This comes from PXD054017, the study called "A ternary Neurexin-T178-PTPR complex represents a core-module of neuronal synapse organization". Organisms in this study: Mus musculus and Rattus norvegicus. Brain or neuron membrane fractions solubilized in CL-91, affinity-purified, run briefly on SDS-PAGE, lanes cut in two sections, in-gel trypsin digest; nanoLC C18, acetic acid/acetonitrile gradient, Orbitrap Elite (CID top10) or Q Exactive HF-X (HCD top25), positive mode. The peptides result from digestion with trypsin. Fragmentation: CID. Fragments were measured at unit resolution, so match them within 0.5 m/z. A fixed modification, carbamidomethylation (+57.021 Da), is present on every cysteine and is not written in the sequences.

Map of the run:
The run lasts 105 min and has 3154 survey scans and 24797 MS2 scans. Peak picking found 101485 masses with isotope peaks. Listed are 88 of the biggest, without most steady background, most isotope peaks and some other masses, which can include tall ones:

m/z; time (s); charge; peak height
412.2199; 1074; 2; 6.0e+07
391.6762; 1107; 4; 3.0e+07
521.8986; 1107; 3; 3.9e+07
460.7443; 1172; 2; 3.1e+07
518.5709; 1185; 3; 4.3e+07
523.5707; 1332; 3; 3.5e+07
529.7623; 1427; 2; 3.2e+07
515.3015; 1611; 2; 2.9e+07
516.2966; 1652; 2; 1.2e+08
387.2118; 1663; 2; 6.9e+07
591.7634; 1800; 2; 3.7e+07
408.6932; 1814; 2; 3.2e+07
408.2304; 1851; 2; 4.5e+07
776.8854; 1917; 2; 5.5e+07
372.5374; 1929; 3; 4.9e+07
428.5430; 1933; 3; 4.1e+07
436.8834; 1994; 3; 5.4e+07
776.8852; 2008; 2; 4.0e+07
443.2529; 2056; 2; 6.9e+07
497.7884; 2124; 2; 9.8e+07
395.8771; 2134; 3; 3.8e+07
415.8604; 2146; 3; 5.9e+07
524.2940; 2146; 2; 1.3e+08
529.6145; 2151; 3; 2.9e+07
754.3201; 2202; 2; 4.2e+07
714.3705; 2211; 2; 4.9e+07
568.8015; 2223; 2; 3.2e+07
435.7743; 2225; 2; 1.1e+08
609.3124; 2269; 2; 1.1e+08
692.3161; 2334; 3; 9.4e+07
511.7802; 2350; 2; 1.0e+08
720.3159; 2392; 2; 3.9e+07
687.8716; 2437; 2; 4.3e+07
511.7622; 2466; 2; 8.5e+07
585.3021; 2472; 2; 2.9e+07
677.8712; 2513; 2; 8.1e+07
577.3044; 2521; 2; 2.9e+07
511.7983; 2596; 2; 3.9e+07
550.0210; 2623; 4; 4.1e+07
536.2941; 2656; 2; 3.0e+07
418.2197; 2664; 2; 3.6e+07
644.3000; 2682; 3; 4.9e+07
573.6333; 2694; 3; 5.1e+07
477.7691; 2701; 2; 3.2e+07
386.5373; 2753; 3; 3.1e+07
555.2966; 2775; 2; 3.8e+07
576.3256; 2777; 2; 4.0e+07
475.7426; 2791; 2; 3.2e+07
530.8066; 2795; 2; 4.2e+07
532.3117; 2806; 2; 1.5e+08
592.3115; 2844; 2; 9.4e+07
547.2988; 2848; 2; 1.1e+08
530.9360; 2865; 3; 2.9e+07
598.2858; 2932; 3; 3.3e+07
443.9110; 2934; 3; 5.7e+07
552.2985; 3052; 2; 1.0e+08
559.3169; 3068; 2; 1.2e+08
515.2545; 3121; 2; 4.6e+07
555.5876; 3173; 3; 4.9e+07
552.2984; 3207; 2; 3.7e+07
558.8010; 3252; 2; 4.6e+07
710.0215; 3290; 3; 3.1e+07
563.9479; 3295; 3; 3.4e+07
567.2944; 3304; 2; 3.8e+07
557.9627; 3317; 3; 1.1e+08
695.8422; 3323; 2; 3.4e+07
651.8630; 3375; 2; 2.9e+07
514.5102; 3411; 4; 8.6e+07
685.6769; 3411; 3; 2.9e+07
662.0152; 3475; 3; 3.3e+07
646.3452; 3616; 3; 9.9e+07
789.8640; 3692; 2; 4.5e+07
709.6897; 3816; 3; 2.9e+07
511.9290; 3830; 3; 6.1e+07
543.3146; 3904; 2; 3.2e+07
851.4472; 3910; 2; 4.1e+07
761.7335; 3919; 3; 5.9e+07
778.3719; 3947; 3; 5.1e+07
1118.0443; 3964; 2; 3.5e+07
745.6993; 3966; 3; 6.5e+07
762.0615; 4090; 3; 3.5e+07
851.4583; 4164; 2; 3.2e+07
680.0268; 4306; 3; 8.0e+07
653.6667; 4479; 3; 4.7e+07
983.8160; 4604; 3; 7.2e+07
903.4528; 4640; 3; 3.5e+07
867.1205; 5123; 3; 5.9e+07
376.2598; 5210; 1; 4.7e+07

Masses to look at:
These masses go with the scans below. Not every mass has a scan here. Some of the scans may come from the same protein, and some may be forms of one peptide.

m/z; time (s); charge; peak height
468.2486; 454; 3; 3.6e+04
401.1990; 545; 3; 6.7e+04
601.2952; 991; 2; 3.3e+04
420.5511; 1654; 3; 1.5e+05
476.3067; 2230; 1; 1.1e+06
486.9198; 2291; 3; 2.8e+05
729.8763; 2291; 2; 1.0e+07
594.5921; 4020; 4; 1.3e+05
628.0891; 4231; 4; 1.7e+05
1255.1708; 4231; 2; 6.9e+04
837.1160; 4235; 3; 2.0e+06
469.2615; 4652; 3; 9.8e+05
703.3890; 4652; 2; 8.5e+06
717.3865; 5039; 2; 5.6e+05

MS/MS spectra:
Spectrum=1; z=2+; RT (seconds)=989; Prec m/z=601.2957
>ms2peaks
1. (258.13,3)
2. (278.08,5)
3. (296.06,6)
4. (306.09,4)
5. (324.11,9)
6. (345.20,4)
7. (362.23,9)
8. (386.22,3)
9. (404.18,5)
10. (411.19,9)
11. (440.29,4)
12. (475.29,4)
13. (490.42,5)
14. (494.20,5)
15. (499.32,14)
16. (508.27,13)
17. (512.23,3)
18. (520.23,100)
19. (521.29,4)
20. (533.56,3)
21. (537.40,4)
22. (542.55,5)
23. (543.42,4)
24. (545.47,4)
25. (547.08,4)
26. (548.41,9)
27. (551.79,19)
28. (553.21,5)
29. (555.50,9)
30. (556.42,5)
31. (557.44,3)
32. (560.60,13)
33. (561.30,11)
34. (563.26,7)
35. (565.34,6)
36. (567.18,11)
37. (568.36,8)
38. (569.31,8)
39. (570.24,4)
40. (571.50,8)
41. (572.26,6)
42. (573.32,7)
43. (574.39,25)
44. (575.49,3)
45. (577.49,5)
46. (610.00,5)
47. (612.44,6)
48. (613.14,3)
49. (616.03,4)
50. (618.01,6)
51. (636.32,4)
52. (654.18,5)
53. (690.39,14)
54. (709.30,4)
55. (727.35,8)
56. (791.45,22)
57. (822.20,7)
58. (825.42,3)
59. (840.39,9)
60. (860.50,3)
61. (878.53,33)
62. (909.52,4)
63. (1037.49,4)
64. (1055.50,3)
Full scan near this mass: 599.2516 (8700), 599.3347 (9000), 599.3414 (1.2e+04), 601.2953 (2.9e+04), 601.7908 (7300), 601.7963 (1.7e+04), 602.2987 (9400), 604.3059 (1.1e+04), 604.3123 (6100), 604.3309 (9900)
Best hit: (fo)-ASHSTSQLSQK - 0.75 or AS(fo)HSTSQLSQK - 0.10 or other - 0.15
These differ only in where the modification sits.
Protein: WD repeat-containing protein 37 (Wdr37, Q8CBE3)
Identified fragments (top candidate):
- y2-NH3, 258.13
- a3, 296.06
- b3-H2O, 306.09
- b3, 324.11
- y3-NH3, 345.20
- y3, 362.23
- b4, 411.19
- y4, 475.29
- b5-H2O, 494.20
- y9-H2O^2, 499.32
- y9^2, 508.27
- b5, 512.23
- y10^2, 551.79
- y6, 690.39
- b7-H2O, 709.30
- b7, 727.35
- y7, 791.45
- b8, 840.39
- y8-H2O, 860.50
- y8, 878.53
- b9-H2O, 909.52
- b10-H2O, 1037.49
- b10, 1055.50

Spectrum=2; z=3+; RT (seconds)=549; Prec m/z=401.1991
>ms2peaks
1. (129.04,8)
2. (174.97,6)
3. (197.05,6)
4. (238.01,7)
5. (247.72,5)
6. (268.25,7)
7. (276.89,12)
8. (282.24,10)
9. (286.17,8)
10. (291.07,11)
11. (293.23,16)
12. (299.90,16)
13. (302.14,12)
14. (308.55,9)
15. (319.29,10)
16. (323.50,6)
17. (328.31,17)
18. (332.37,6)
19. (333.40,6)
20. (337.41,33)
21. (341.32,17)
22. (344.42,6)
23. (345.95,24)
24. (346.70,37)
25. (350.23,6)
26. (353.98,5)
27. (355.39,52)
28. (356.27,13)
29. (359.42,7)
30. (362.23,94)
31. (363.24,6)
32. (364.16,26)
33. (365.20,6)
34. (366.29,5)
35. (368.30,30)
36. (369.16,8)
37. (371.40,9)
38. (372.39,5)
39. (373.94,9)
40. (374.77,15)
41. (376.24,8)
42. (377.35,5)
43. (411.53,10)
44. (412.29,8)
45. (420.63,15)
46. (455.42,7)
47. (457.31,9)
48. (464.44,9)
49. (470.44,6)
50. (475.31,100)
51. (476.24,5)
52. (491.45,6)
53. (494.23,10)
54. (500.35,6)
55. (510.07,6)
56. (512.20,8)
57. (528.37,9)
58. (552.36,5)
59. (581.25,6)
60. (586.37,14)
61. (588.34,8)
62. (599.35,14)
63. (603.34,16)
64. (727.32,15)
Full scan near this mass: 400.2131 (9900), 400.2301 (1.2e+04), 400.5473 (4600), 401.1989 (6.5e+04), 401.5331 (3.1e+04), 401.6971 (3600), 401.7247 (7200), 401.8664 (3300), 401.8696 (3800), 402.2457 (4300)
Best hit: AS(fo)HSTSQLSQK - 0.25 or ASHS(fo)TSQLSQK - 0.25 or ASHST(fo)SQLSQK - 0.20 or (fo)-ASHSTSQLSQK - 0.15 or other - 0.15
These differ only in where the modification sits.
Protein: WD repeat-containing protein 37 (Wdr37, Q8CBE3)
Identified fragments (top candidate):
- y5^2, 302.14
- y6^2, 345.95
- b7-H2O^2, 355.39
- y3, 362.23
- y3 M+1, 363.24
- b7^2, 364.16
- b8^2, 420.63
- y4-H2O, 457.31
- b9^2, 464.44
- y4, 475.31
- y4 M+1, 476.24
- b5-H2O, 494.23
- b5, 512.20
- b10^2, 528.37
- b6-H2O, 581.25
- y5-NH3, 586.37
- b6, 599.35
- y5, 603.34
- b7, 727.32

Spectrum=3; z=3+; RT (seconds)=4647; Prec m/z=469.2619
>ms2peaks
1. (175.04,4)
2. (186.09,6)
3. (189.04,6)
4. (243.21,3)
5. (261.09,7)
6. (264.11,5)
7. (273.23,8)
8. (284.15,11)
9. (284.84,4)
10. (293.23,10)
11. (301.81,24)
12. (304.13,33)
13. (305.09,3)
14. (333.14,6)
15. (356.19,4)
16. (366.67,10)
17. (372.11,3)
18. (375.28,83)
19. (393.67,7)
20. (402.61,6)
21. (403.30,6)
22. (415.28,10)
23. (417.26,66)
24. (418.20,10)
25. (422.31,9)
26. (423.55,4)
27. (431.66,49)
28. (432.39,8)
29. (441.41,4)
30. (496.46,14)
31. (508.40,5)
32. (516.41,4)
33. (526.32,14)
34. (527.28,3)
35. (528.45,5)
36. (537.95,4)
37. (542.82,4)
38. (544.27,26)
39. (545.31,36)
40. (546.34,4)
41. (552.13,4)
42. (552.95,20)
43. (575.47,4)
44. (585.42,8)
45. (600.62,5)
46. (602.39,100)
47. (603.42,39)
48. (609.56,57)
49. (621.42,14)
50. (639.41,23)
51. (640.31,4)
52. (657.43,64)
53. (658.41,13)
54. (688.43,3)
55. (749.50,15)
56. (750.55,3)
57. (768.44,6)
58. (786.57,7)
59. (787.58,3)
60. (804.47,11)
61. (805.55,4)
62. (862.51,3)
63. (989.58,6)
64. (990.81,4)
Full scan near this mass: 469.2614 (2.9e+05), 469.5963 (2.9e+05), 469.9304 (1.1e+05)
Best hit: STLLELFGQIER - 0.99
Protein: WD repeat-containing protein 37 (Wdr37, Q8CBE3)
Identified fragments:
- y1, 175.04
- b2, 189.04
- y4^2, 273.23
- b3-H2O, 284.15
- y5^2, 301.81
- y2, 304.13
- y6-NH3^2 or y6-H2O^2, 366.67
- y6^2, 375.28
- b4, 415.28
- y3, 417.26
- y3 M+1, 418.20
- b8-H2O^2, 422.31
- y7^2 or b8^2, 431.66
- y8^2, 496.46
- b5-H2O, 526.32
- b10-H2O^2, 542.82
- b5, 544.27
- y4, 545.31
- y4 M+1, 546.34
- y9^2, 552.95
- y5, 602.39
- y5 M+1, 603.42
- y10^2, 609.56
- b6-H2O, 639.41
- b6-H2O M+1, 640.31
- b6, 657.43
- b6 M+1, 658.41
- y6, 749.50
- y6 M+1, 750.55
- b7, 804.47
- b7 M+1, 805.55
- y7, 862.51
- b9, 989.58

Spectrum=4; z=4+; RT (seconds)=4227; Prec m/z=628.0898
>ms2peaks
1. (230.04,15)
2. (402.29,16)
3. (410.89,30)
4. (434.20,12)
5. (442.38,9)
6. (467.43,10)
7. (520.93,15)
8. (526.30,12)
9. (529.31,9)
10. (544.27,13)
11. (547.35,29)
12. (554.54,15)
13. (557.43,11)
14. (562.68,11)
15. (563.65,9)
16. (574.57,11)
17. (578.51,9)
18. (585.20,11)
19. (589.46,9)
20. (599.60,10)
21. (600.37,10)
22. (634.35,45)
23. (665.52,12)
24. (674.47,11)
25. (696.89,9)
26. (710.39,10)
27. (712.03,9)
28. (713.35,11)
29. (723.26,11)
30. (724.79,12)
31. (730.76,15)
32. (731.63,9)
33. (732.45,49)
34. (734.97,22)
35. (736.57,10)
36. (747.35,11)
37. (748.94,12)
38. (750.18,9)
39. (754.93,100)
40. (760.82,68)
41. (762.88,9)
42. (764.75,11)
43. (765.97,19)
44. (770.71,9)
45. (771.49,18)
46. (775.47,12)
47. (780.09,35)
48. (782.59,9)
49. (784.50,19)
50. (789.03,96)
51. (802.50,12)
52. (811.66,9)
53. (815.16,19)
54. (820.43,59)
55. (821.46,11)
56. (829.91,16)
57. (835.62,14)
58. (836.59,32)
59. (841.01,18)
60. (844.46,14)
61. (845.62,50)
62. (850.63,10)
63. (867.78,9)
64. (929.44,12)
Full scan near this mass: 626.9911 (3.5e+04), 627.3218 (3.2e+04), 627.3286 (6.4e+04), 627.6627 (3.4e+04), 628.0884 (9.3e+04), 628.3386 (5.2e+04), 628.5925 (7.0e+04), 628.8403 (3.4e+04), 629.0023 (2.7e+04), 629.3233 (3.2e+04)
Best hit: TQPIVLGTASADHTALLWSIETGK - 0.99
Protein: WD repeat-containing protein 37 (Wdr37, Q8CBE3)
Identified fragments:
- b2, 230.04
- y4, 434.20
- y5-H2O, 529.31
- y5, 547.35
- y6, 634.35
- b14^2, 696.89
- b15^2, 732.45
- y22^3, 760.82
- y14^2, 771.49
- b16-H2O^2, 780.09
- b16^2, 789.03
- y15^2, 815.16
- y7, 820.43
- y7 M+1, 821.46
- b17-H2O^2, 836.59
- b17^2, 845.62
- y16^2, 850.63
- y18^2 or b18-H2O^2, 929.44

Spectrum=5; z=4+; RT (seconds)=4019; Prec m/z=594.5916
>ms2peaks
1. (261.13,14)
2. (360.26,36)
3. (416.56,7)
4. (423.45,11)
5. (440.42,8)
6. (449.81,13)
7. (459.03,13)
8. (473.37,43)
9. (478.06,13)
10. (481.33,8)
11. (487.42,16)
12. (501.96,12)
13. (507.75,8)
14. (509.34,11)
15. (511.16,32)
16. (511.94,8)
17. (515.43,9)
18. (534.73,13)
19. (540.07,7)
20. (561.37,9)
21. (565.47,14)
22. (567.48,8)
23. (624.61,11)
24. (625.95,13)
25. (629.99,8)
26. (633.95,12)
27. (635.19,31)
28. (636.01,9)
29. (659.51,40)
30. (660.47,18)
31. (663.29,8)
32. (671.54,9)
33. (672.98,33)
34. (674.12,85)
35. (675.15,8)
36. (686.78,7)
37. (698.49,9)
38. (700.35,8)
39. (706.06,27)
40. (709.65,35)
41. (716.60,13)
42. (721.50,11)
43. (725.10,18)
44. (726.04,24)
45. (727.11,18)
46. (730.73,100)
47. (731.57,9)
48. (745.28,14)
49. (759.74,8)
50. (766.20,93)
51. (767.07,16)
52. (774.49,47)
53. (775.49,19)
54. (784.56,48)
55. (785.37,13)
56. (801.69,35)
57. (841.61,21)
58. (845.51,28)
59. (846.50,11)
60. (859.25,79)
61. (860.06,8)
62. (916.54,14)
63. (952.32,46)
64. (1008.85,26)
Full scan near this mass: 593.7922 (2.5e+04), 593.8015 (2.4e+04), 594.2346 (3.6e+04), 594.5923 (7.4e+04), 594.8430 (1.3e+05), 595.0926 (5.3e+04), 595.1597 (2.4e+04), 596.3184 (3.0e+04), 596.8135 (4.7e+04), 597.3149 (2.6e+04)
Best hit: VPLTSLKSHQGVVIAADWLVGGK - 0.99
Protein: WD repeat-containing protein 37 (Wdr37, Q8CBE3)
Identified fragments:
- y3, 261.13
- y4, 360.26
- y8^2, 423.45
- y9^2, 459.03
- y5, 473.37
- b15^3, 511.16
- y10^2, 515.43
- b12^2, 624.61
- b18^3, 635.19
- y6, 659.51
- y6 M+1, 660.47
- b19^3, 672.98
- b13^2, 674.12
- b7-H2O or b14-H2O^2, 721.50
- b14^2, 730.73
- y22^3, 759.74
- b15^2, 766.20
- y7, 774.49
- b16^2, 801.69
- y8, 845.51
- y8 M+1, 846.50
- b17^2, 859.25
- y9, 916.54
- b18^2, 952.32
- b19^2, 1008.85

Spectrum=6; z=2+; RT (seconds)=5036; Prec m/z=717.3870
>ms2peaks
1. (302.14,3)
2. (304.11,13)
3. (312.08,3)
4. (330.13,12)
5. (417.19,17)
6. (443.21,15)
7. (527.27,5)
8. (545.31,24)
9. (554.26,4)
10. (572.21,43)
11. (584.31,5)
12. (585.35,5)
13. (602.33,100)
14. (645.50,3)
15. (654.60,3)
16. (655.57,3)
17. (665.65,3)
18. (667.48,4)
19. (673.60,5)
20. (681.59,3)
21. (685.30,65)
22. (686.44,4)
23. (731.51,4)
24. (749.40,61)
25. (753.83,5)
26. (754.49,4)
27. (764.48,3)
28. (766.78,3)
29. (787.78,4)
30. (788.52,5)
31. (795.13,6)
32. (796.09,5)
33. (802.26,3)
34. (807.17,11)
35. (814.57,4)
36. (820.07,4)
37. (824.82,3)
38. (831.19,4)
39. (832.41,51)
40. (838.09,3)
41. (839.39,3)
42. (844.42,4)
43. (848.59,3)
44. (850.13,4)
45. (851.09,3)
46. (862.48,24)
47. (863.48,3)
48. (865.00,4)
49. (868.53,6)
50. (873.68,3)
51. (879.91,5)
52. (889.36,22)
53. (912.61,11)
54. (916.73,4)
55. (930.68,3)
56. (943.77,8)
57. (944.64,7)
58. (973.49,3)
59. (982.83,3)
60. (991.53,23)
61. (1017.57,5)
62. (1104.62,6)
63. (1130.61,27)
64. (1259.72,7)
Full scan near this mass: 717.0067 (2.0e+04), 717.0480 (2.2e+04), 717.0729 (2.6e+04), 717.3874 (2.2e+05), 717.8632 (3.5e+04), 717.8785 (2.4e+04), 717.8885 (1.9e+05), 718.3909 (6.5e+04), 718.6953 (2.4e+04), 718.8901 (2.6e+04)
Relative to scan 3, the neutral mass is about 28.00 Da heavier. The peaks in common include scan 3's y2, y3, y4, y5, y6 and y7. Moved by the same mass: that scan's b4 to 443.21, b5 to 572.21, b6 to 685.30, b7 to 832.41, b9 to 1017.57.
Best hit: (fo)-STLLELFGQIER - 0.90
Protein: WD repeat-containing protein 37 (Wdr37, Q8CBE3)
Identified fragments:
- a3, 302.14
- y2, 304.11
- b3-H2O, 312.08
- b3, 330.13
- y3, 417.19
- b4, 443.21
- y4-H2O, 527.27
- y4, 545.31
- b5-H2O, 554.26
- b5, 572.21
- y5-H2O, 584.31
- y5, 602.33
- b6, 685.30
- b6 M+1, 686.44
- y6, 749.40
- b7, 832.41
- y7-H2O, 844.42
- y7, 862.48
- y7 M+1, 863.48
- b8, 889.36
- y8-H2O, 973.49
- y8, 991.53
- b9, 1017.57
- y9, 1104.62
- b10, 1130.61
- b11, 1259.72

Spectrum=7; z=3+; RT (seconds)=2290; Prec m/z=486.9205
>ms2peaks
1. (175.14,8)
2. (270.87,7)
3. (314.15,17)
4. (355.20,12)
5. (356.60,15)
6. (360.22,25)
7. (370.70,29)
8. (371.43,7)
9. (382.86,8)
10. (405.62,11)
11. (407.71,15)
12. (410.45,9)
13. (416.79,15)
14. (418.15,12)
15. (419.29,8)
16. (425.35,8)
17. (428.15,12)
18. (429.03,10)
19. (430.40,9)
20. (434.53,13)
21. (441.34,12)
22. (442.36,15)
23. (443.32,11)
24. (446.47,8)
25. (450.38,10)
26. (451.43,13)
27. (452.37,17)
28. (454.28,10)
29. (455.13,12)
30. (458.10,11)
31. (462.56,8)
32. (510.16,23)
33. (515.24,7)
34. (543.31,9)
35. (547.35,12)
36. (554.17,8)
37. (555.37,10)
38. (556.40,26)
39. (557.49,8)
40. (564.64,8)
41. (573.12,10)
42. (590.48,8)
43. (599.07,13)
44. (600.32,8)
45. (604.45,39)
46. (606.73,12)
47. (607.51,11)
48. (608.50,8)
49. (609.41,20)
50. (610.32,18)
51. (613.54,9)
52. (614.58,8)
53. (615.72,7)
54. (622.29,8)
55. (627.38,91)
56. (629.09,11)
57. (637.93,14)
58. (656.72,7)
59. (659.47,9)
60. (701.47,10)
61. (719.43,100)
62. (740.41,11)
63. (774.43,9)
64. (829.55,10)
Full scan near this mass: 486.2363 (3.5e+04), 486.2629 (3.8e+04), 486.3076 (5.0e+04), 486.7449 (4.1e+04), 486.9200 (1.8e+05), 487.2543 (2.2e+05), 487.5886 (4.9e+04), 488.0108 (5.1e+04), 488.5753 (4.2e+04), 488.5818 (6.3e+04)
Best hit: LAGEGQAIDGAELSK - 0.99
Protein: WD repeat-containing protein 37 (Wdr37, Q8CBE3)
Identified fragments:
- b7^2, 314.15
- y7^2, 360.22
- b8^2, 370.70
- y8^2, 416.79
- b5 or b9^2, 428.15
- y9^2, 452.37
- y5, 547.35
- b6, 556.40
- b6 M+1, 557.49
- y6, 604.45
- y12^2 or b7-H2O, 609.41
- b13^2, 613.54
- b7, 627.38
- y13^2, 637.93
- b14^2, 656.72
- y7, 719.43
- b8, 740.41

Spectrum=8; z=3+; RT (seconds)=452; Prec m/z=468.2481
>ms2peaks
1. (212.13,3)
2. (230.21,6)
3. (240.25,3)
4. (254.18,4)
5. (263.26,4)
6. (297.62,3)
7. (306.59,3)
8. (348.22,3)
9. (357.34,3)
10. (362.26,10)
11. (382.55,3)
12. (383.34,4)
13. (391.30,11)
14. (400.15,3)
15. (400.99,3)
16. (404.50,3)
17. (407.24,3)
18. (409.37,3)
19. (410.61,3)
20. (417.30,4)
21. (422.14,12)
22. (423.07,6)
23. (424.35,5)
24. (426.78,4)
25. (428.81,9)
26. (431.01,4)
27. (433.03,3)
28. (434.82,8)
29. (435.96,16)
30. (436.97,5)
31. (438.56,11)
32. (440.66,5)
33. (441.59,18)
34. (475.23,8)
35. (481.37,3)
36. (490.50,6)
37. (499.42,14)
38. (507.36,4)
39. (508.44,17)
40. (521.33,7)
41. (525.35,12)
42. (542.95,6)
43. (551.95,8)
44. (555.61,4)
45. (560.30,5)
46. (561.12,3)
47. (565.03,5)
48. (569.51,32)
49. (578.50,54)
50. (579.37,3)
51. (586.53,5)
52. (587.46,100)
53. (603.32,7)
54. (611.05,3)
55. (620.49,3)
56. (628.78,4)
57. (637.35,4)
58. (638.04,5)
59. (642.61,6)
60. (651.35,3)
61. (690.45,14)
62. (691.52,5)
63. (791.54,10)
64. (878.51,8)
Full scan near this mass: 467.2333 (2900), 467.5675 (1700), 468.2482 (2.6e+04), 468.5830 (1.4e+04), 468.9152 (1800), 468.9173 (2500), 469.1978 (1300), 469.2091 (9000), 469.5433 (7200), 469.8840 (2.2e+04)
Best hit: TKASHSTSQLSQK - 0.99
Protein: WD repeat-containing protein 37 (Wdr37, Q8CBE3)
Identified fragments:
- b2, 230.21
- b7^2, 357.34
- y3, 362.26
- y12^3, 434.82
- y4, 475.23
- y9-H2O^2, 499.42
- b5-H2O, 507.36
- y9^2, 508.44
- b10^2, 521.33
- b5, 525.35
- y10^2, 551.95
- y11-H2O^2, 578.50
- y11^2, 587.46
- y5, 603.32
- y12^2, 651.35
- y6, 690.45
- y6 M+1, 691.52
- y7, 791.54
- y8, 878.51

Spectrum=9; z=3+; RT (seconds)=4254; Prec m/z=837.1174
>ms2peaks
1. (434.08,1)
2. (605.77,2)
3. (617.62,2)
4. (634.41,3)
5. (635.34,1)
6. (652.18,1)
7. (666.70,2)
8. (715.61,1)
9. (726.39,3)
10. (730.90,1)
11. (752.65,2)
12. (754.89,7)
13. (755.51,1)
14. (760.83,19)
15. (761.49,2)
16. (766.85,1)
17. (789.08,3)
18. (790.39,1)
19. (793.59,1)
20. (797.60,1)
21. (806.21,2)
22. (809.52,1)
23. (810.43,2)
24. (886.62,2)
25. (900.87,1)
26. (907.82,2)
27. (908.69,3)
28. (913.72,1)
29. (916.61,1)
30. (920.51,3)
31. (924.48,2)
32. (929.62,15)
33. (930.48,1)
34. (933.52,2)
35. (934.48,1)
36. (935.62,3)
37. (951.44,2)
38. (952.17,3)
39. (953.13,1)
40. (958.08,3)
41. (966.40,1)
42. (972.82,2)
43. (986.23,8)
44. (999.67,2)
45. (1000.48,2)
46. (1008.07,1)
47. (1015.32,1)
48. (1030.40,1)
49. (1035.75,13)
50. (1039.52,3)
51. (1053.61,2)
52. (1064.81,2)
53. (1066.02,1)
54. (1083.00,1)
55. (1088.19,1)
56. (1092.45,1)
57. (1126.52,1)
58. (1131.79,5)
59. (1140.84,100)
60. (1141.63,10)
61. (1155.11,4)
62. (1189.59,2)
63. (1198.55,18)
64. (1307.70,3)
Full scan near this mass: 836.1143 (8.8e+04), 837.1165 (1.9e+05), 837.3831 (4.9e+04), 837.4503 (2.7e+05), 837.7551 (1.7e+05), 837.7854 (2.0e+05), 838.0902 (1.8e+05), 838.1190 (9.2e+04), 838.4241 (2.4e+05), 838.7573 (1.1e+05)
Best hit: TQPIVLGTASADHTALLWSIETGK - 0.90
Protein: WD repeat-containing protein 37 (Wdr37, Q8CBE3)
Identified fragments:
- y22^3, 760.83
- b16^2, 789.08
- y18-H2O^2, 920.51
- y18^2 or b18-H2O^2, 929.62
- y8, 933.52
- y8 M+1, 934.48
- y19^2, 986.23
- y20^2, 1035.75
- b11, 1039.52
- y22-H2O^2, 1131.79
- y22^2, 1140.84

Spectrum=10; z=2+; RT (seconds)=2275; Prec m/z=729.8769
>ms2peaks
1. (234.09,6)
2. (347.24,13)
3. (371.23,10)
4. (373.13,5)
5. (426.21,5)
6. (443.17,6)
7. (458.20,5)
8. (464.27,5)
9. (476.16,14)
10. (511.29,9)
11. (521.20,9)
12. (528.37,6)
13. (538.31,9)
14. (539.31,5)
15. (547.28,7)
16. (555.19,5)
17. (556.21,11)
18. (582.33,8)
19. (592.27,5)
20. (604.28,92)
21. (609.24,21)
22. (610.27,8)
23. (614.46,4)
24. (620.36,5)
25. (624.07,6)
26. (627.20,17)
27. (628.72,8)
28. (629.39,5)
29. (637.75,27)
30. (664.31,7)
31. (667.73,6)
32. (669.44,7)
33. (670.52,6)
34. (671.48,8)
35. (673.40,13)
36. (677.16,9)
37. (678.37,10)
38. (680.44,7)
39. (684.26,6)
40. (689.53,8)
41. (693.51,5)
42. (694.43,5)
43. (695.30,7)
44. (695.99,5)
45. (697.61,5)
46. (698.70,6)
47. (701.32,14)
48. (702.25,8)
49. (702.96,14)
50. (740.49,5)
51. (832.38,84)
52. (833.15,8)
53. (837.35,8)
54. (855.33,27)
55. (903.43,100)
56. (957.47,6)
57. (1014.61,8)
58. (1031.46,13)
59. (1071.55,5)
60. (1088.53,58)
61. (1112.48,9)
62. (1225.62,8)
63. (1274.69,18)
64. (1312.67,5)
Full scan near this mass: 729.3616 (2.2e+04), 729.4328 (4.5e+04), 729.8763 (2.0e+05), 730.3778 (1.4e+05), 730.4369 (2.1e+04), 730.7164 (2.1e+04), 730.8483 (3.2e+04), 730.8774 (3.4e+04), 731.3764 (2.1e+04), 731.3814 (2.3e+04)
The same neutral mass as scan 7, at another charge and at about the same time. Recurring here: scan 7's b6, b7, b8, y5, y6 and y13^2.
Best hit: LAGEGQAIDGAELSK - 0.99
Protein: WD repeat-containing protein 37 (Wdr37, Q8CBE3)
Identified fragments:
- y2, 234.09
- y3, 347.24
- b4, 371.23
- y4-H2O, 458.20
- y4, 476.16
- a6, 528.37
- b6-H2O, 538.31
- y5, 547.28
- b6, 556.21
- y6, 604.28
- b7-H2O or y12^2, 609.24
- b7, 627.20
- y13-H2O^2, 628.72
- y13^2, 637.75
- y14^2, 673.40
- y7-H2O, 701.32
- b8, 740.49
- y8, 832.38
- b9-H2O, 837.35
- b9, 855.33
- y9, 903.43
- y10, 1031.46
- y11-NH3, 1071.55
- y11, 1088.53
- b12, 1112.48
- b13, 1225.62
- y13, 1274.69
- b14, 1312.67

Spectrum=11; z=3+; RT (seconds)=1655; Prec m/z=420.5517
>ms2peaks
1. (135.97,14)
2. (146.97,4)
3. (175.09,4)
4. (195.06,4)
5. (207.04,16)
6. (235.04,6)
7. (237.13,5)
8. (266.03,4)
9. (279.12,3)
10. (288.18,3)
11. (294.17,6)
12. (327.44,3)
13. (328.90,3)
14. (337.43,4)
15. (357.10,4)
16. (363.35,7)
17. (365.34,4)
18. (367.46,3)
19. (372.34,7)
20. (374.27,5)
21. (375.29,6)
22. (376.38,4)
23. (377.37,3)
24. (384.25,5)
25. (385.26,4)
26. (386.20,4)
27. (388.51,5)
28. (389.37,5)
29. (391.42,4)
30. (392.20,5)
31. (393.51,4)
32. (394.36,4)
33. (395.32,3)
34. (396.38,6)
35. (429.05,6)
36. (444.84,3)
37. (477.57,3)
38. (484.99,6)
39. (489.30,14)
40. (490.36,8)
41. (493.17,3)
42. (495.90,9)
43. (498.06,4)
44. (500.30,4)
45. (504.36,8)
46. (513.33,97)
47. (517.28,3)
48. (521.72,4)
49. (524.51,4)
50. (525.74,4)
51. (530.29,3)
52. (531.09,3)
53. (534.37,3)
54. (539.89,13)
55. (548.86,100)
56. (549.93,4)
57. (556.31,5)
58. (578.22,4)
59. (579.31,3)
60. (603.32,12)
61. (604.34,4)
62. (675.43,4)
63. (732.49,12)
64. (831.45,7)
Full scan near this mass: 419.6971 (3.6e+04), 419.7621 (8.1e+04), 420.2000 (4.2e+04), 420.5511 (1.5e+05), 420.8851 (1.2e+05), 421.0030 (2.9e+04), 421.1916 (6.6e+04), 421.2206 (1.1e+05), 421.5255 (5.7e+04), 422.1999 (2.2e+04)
Best hit: YAGHVGSVNS(fo)IK - 0.85 or other - 0.15
Protein: WD repeat-containing protein 37 (Wdr37, Q8CBE3)
Identified fragments:
- immonium Y, 135.97
- a2, 207.04
- b2, 235.04
- y3, 375.29
- b4, 429.05
- y4, 489.30
- y10-H2O^2, 504.36
- y10^2, 513.33
- y11-H2O^2, 539.89
- y11^2, 548.86
- y6, 675.43
- y7, 732.49
- y8, 831.45

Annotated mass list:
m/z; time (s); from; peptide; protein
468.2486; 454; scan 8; TKASHSTSQLSQK; Wdr37
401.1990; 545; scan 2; AS(fo)HSTSQLSQK (site uncertain); Wdr37
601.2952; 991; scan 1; (fo)-ASHSTSQLSQK (site uncertain); Wdr37
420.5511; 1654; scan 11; YAGHVGSVNS(fo)IK; Wdr37
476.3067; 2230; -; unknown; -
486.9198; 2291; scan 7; LAGEGQAIDGAELSK; Wdr37
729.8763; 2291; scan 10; LAGEGQAIDGAELSK; Wdr37
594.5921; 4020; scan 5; VPLTSLKSHQGVVIAADWLVGGK; Wdr37
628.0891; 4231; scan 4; TQPIVLGTASADHTALLWSIETGK; Wdr37
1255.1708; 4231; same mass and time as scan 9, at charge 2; TQPIVLGTASADHTALLWSIETGK; Wdr37
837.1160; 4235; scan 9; TQPIVLGTASADHTALLWSIETGK; Wdr37
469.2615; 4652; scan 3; STLLELFGQIER; Wdr37
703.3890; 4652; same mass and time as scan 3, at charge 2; STLLELFGQIER; Wdr37
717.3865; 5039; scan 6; (fo)-STLLELFGQIER; Wdr37

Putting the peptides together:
- Scans 1, 2, 3, 4, 5, 6, 7, 8, 9, 10 and 11: 7 peptides of WD repeat-containing protein 37 (Wdr37, Q8CBE3). These scans cover residues 56-67, 90-104, 109-121, 167-190, 195-206 and 274-296 of its 496 residues.